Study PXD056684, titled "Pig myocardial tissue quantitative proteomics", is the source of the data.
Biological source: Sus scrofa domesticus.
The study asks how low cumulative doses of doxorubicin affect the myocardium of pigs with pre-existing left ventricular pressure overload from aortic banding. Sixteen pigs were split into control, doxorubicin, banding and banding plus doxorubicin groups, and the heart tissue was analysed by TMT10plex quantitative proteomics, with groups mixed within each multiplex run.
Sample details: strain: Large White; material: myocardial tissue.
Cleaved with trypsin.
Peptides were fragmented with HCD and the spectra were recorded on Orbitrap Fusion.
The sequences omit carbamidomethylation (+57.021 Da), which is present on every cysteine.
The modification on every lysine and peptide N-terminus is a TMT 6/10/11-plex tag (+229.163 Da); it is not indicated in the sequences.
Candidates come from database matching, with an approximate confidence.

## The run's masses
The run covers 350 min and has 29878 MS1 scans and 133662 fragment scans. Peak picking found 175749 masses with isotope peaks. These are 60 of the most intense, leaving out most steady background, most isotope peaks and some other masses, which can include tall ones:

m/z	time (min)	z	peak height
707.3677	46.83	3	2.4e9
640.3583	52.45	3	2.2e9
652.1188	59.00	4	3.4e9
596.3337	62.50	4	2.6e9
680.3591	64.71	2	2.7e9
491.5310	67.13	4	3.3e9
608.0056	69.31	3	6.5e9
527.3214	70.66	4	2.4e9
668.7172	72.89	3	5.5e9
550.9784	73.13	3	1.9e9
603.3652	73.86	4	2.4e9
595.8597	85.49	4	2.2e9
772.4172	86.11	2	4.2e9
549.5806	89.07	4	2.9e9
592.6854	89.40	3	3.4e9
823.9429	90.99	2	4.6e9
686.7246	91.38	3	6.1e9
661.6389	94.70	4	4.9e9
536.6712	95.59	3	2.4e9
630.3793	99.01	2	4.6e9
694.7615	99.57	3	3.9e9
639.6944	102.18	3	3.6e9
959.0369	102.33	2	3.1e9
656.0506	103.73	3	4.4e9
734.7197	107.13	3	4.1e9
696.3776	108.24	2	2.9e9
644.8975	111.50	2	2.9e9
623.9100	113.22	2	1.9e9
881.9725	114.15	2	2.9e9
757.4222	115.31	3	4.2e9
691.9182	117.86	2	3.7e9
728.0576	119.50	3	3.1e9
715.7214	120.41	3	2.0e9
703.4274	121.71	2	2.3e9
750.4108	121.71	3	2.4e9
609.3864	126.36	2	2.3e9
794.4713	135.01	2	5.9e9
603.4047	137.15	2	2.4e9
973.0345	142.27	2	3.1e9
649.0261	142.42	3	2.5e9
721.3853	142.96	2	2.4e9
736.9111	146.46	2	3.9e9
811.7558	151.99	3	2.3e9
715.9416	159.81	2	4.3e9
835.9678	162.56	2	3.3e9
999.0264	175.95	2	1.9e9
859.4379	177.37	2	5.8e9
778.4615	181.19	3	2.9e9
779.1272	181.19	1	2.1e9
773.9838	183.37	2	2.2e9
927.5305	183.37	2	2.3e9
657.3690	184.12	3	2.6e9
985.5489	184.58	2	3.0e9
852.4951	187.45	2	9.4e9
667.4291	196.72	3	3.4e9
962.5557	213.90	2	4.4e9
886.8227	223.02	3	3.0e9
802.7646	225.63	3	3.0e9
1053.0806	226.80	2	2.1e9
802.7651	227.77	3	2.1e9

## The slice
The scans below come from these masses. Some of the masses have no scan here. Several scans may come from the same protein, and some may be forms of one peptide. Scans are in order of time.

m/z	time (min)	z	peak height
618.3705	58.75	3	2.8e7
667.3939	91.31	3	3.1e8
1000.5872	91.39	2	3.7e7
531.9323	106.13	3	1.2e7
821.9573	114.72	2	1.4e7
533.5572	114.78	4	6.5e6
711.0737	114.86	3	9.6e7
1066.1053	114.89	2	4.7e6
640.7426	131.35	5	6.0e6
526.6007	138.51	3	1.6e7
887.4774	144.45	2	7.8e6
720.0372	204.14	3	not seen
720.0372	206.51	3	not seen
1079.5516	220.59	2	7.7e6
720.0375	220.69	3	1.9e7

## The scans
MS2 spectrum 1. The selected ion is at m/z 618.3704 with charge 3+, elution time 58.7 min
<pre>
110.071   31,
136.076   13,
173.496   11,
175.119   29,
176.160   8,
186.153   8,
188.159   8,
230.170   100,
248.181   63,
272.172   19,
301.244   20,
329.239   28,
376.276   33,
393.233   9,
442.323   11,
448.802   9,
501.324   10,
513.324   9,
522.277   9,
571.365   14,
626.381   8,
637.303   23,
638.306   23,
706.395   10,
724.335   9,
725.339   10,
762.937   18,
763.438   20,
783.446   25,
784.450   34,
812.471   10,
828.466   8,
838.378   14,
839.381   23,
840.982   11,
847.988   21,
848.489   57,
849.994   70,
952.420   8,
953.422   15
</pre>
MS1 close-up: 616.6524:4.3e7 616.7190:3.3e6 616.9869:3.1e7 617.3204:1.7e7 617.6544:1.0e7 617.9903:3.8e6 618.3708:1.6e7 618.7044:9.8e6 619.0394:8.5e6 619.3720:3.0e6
Putative IDs:
* VLEQEEYKK [99%]
Protein: Myosin-7 (MYH7, P79293) (or a close relative)
Peaks accounted for:
230.170	cleaved tag
376.276	y1
329.239	b1
301.244	a1
763.438	y8++ isotope
762.937	y8++
571.365	b3
136.076	Y immonium
442.323	b2
706.395	y7++
513.324	y4++
448.802	y3++
828.466	b5

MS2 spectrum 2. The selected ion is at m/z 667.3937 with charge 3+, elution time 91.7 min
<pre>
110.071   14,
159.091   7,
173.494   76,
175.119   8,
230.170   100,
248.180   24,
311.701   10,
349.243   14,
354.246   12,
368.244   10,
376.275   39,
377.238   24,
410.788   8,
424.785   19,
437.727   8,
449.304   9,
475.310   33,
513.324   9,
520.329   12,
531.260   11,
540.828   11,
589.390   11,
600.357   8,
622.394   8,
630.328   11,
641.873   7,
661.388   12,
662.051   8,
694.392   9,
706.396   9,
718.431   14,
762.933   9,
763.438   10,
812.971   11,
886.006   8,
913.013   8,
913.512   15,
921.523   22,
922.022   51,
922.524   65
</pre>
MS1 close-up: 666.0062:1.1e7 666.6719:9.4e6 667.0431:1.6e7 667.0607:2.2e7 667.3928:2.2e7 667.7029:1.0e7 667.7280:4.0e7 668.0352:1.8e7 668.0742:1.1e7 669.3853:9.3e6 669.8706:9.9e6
Relative to scan 1, this peptide measures about 147.07 Da heavier. The peaks in common include scan 1's y1, y4++, y7++ and y8++. Moved by the same mass: that scan's b2 to 589.390 (b3 here), b3 to 718.431 (b4 here).
Putative IDs:
* FVLEQEEYKK [99%]
Protein: Myosin-7 (MYH7, P79293) (or a close relative)
Peaks accounted for:
230.170	cleaved tag
376.275	y1
377.238	b1
349.243	a1
718.431	b4
661.388	parent-H2O+++
589.390	b3
763.438	y8++ isotope
762.933	y8++
513.324	y4++
706.396	y7++
641.873	y6++

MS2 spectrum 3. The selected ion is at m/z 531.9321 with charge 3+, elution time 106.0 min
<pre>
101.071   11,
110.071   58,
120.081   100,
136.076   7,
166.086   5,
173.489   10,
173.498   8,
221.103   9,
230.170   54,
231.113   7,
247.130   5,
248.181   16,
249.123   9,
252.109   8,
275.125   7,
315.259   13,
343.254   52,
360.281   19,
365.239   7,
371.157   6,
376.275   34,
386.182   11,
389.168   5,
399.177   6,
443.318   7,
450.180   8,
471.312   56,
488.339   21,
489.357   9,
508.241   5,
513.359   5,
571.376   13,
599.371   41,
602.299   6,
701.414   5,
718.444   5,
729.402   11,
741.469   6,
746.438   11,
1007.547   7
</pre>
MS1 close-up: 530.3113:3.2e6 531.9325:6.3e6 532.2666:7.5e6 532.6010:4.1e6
Putative IDs:
* LQQFFNHHM(ox)F [98%]
Protein: Myosin-7 (MYH7, P79293) (or a close relative)
Peaks accounted for:
120.081	F immonium
110.071	H immonium
471.312	b2
230.170	cleaved tag
343.254	b1
599.371	b3
315.259	a1
571.376	a3
746.438	b4
386.182	y3-CH4SO
101.071	Q immonium
249.123	y2-CH4SO
252.109	NH internal
450.180	y3
1007.547	b6
275.125	HH internal
443.318	a2
399.177	FNH internal
718.444	a4
389.168	NHH internal
247.130	HH-CO internal
166.086	y1

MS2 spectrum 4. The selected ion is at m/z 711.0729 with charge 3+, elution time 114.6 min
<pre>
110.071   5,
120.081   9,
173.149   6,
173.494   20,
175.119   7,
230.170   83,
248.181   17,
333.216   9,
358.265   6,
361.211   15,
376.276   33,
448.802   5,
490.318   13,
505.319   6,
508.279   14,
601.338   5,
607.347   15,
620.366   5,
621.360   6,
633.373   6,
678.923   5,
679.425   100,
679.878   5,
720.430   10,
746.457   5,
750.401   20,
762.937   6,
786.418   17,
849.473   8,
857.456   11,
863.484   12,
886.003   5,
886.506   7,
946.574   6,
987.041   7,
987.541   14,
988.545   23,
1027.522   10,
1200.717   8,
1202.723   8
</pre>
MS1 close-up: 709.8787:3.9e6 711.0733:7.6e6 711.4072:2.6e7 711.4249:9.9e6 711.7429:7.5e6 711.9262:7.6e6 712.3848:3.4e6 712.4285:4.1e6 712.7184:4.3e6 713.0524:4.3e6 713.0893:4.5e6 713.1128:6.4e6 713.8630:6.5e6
Relative to scan 2, this peptide measures about 131.04 Da heavier. Shared peaks include scan 2's y1 and y8++. Shifted by that mass: that scan's b1 to 508.279 (b2 here), b3 to 720.430 (b4 here), b4 to 849.473 (b5 here).
Putative IDs:
* MFVLEQEEYKK [99%]
Protein: Myosin-7 (MYH7, P79293) (or a close relative)
Peaks accounted for:
230.170	cleaved tag
376.276	y1
361.211	b1
607.347	b3
508.279	b2
720.430	b4
120.081	F immonium
333.216	a1
849.473	b5
886.506	y10++ isotope
762.937	y8++
358.265	y1-H2O
886.003	y10++
448.802	y3++

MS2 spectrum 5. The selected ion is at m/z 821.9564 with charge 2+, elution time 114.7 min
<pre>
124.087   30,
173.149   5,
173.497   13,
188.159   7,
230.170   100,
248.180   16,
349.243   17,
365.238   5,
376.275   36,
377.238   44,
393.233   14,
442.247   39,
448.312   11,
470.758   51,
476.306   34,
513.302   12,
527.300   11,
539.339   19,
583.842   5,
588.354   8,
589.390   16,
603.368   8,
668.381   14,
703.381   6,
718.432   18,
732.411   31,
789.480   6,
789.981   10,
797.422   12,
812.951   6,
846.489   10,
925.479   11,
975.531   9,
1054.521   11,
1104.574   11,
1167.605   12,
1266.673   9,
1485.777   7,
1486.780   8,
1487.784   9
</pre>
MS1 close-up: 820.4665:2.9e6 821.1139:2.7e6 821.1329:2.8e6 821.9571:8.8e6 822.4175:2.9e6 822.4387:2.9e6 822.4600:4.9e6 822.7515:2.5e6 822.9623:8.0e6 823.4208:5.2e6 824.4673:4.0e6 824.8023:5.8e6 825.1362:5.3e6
Compared with scan 2, this peptide measures about 357.26 Da lighter. Recurring here: scan 2's b1, b3, b4 and y1.
Putative IDs:
* FVLEQEEYK [99%]
Protein: Myosin-7 (MYH7, P79293) (or a close relative)
Peaks accounted for:
230.170	cleaved tag
377.238	b1
376.275	y1
476.306	b2
539.339	y2
718.432	b4
349.243	a1
589.390	b3
668.381	y3
1167.605	y7
797.422	y4
448.312	a2
1054.521	y6
925.479	y5
1104.574	b7
846.489	b5
975.531	b6
1266.673	y8
812.951	parent-H2O++

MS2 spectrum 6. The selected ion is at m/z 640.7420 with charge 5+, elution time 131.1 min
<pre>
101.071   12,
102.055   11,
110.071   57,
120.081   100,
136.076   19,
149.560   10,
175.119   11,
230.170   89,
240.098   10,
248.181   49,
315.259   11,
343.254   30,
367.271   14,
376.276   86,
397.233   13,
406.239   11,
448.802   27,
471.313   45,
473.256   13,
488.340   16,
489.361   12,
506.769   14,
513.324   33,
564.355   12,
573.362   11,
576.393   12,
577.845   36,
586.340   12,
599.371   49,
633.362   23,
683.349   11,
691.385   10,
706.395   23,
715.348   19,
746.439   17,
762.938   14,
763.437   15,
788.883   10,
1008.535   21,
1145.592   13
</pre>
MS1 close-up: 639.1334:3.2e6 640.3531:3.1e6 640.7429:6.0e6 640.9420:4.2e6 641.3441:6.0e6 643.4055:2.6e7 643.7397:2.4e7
Relative to scan 3, the neutral mass is about 1605.90 Da heavier. Shared peaks include scan 3's b1, b2, b3 and b4.
Putative IDs:
* LQQFFN(deam)HHM(ox)FVLEQEEYKK [95%]
Protein: Myosin-7 (MYH7, P79293) (or a close relative)
Peaks accounted for:
120.081	F immonium
230.170	cleaved tag
376.276	y1
110.071	H immonium
599.371	b3
471.313	b2
577.845	y5++
513.324	y4++
343.254	b1
448.802	y3++
633.362	y6-NH3++
706.395	y7++
1008.535	b6
136.076	Y immonium
715.348	b9++
746.439	b4
763.437	y8++ isotope
762.938	y8++
367.271	y2++
1145.592	b7
101.071	Q immonium
102.055	E immonium
315.259	a1
788.883	b10++

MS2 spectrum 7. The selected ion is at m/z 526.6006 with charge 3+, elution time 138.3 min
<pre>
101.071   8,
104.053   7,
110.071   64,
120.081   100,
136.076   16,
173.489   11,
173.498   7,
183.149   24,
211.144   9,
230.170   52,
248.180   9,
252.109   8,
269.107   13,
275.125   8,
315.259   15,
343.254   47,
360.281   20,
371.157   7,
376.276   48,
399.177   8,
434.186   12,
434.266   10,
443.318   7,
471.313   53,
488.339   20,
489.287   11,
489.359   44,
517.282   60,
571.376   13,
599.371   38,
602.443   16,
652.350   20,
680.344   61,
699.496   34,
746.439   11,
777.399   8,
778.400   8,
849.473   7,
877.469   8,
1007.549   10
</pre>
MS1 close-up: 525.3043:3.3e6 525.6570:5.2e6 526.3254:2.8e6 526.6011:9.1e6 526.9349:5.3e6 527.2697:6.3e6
Relative to scan 3, this peptide measures about 15.99 Da lighter. Recurring here: scan 3's b1, b2, b3, b4 and b6. Moved by the same mass: scan 3's y3 to 434.186.
Putative IDs:
* LQQFFNHHMF [99%]
Protein: Myosin-7 (MYH7, P79293) (or a close relative)
Peaks accounted for:
120.081	F immonium
110.071	H immonium
471.313	b2
230.170	cleaved tag
343.254	b1
599.371	b3
315.259	a1
269.107	HM internal
571.376	a3
434.186	y3
746.439	b4
1007.549	b6
399.177	FNH internal
275.125	HH internal
252.109	NH internal
101.071	Q immonium
104.053	M immonium
443.318	a2

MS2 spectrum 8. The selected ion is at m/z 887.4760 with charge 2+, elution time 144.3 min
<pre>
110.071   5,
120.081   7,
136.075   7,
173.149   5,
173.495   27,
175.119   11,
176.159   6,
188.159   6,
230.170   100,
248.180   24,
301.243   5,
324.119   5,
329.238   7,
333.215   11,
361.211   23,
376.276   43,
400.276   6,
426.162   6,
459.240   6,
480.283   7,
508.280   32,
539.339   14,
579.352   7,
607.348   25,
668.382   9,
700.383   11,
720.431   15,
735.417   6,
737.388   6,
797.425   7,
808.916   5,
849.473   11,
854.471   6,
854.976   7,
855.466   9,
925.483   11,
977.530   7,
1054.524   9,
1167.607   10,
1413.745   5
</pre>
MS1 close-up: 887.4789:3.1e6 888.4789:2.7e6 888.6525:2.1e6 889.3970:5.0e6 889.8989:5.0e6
Relative to scan 5, this peptide measures about 131.04 Da heavier. Recurring here: that scan's y1, y2, y3, y4, y5, y6 and y7. Moved by the same mass: scan 5's b1 to 508.280 (b2 here), b2 to 607.348 (b3 here), b3 to 720.431 (b4 here), b4 to 849.473 (b5 here), b5 to 977.530 (b6 here).
Putative IDs:
* MFVLEQEEYK [99%]
Protein: Myosin-7 (MYH7, P79293) (or a close relative)
Peaks accounted for:
230.170	cleaved tag
376.276	y1
508.280	b2
607.348	b3
361.211	b1
720.431	b4
539.339	y2
333.215	a1
925.483	y5
849.473	b5
1167.607	y7
668.382	y3
1054.524	y6
136.075	Y immonium
797.425	y4
480.283	a2
977.530	b6
120.081	F immonium
579.352	a3
1413.745	y9

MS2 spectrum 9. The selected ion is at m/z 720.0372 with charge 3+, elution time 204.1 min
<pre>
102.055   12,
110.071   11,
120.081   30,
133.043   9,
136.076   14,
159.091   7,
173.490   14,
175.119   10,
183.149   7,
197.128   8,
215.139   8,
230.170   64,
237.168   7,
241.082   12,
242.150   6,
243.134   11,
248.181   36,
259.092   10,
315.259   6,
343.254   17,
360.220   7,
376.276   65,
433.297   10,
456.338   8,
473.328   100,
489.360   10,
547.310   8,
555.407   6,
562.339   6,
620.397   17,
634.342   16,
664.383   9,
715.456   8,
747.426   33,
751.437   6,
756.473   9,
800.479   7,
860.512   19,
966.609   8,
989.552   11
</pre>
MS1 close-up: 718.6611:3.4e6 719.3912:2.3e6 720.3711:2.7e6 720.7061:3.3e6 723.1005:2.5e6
Putative IDs:
* GIM(ox)SILEEECMFPK [98%]
Protein: Myosin-7 (MYH7, P79293)
Peaks accounted for:
473.328	y2
376.276	y1
230.170	cleaved tag
747.426	b5
120.081	F immonium
860.512	b6
620.397	y3
634.342	b4
241.082	EE-H2O internal
102.055	E immonium
243.134	LE internal
989.552	b7
259.092	EE internal
133.043	C(cam) immonium
547.310	b3
215.139	LE-CO internal
237.168	y2++
751.437	y4

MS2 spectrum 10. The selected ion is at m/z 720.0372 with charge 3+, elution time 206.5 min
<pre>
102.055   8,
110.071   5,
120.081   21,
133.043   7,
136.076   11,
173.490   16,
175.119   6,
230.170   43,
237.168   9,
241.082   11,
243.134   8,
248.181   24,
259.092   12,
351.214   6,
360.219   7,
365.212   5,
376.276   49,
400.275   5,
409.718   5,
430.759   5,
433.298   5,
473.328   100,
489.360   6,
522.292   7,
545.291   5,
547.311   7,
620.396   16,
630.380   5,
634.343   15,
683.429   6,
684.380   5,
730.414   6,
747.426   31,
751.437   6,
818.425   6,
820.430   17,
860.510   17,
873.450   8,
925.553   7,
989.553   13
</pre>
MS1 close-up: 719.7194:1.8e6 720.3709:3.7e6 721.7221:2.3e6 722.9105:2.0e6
Same precursor as scan 9, but 2 min later. Recurring here: that scan's b5, b6, b7, y1, y2, y2++, y3 and y4.
Putative IDs:
* GIM(ox)SILEEECMFPK [99%]
Protein: Myosin-7 (MYH7, P79293)
Peaks accounted for:
473.328	y2
376.276	y1
230.170	cleaved tag
747.426	b5
120.081	F immonium
860.510	b6
620.396	y3
634.343	b4
989.553	b7
259.092	EE internal
241.082	EE-H2O internal
237.168	y2++
243.134	LE internal
102.055	E immonium
133.043	C(cam) immonium
547.311	b3
925.553	b7-CH4SO
751.437	y4
683.429	b5-CH4SO
400.275	b2

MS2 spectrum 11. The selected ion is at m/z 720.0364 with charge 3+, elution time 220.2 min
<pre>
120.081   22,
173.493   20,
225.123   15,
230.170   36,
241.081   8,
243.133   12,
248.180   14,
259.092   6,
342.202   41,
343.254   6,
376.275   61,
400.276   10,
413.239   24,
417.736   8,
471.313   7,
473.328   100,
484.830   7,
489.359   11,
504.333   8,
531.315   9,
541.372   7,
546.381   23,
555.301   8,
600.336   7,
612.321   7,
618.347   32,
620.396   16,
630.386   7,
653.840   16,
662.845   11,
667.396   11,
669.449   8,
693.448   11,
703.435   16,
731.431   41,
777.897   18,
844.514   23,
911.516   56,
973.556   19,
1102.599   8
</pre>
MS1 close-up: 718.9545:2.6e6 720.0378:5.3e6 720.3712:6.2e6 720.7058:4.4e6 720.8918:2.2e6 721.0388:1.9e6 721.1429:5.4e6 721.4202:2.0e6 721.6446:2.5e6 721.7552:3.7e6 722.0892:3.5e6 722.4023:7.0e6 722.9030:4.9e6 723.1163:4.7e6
The same precursor as scan 9, but 16 min later. A modification may sit on another residue here, which would move the fragments between the two sites. Recurring here: that scan's y1, y2 and y3.
Putative IDs:
* GIMSILEEECM(ox)FPK [99%]
Protein: Myosin-7 (MYH7, P79293)
Peaks accounted for:
473.328	y2
376.275	y1
731.431	b5
230.170	cleaved tag
618.347	b4
844.514	b6
120.081	F immonium
973.556	b7
620.396	y3
703.435	a5
225.123	LE-H2O internal
243.133	LE internal
400.276	b2
531.315	b3
241.081	EE-H2O internal
1102.599	b8
600.336	b4-H2O
259.092	EE internal

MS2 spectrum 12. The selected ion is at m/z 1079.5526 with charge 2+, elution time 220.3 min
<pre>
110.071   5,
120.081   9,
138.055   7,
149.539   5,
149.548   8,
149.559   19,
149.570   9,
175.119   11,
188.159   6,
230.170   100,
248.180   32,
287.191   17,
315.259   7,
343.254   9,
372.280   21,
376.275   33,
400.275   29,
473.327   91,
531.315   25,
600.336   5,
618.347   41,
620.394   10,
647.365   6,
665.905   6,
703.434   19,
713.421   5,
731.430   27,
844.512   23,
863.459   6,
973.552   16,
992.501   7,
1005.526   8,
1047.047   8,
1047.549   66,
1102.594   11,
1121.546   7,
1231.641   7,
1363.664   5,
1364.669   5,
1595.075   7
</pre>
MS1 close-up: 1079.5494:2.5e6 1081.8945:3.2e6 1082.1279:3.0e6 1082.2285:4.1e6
Same neutral mass as scan 9, in a different charge state, but 16 min later. A modification may sit on another residue here, which would move the fragments between the two sites. Shared peaks include that scan's y1, y2 and y3.
Putative IDs:
* GIMSILEEECM(ox)FPK [99%]
Protein: Myosin-7 (MYH7, P79293)
Peaks accounted for:
230.170	cleaved tag
473.327	y2
1047.549	parent-CH4SO++
618.347	b4
376.275	y1
400.275	b2
731.430	b5
531.315	b3
844.512	b6
372.280	a2
703.434	a5
287.191	b1
973.552	b7
1102.594	b8
620.394	y3
120.081	F immonium
1121.546	y7-CH4SO
992.501	y6-CH4SO
1231.641	b9
863.459	y5-CH4SO
1364.669	y9-CH4SO isotope
600.336	b4-H2O
713.421	b5-H2O
1363.664	y9-CH4SO

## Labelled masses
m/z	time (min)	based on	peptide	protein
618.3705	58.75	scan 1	VLEQEEYKK	MYH7 (or a close relative)
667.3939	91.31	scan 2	FVLEQEEYKK	MYH7 (or a close relative)
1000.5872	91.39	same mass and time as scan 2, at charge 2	FVLEQEEYKK	MYH7 (or a close relative)
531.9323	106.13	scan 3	LQQFFNHHM(ox)F	MYH7 (or a close relative)
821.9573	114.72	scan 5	FVLEQEEYK	MYH7 (or a close relative)
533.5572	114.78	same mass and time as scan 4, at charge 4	MFVLEQEEYKK	MYH7 (or a close relative)
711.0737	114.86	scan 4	MFVLEQEEYKK	MYH7 (or a close relative)
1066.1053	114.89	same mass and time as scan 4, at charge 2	MFVLEQEEYKK	MYH7 (or a close relative)
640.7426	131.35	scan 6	LQQFFN(deam)HHM(ox)FVLEQEEYKK	MYH7 (or a close relative)
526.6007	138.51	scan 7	LQQFFNHHMF	MYH7 (or a close relative)
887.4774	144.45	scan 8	MFVLEQEEYK	MYH7 (or a close relative)
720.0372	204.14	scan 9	GIM(ox)SILEEECMFPK	MYH7
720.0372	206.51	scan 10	GIM(ox)SILEEECMFPK	MYH7
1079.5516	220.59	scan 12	GIMSILEEECM(ox)FPK	MYH7
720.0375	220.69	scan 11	GIMSILEEECM(ox)FPK	MYH7

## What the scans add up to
- Scans 1, 2, 3, 4, 5, 6, 7, 8, 9, 10, 11 and 12: 8 peptides of Myosin-7 (MYH7, P79293). These scans cover residues 485-503 and 529-542 of its 1935 residues. 7 of the peptides could also come from a close relative.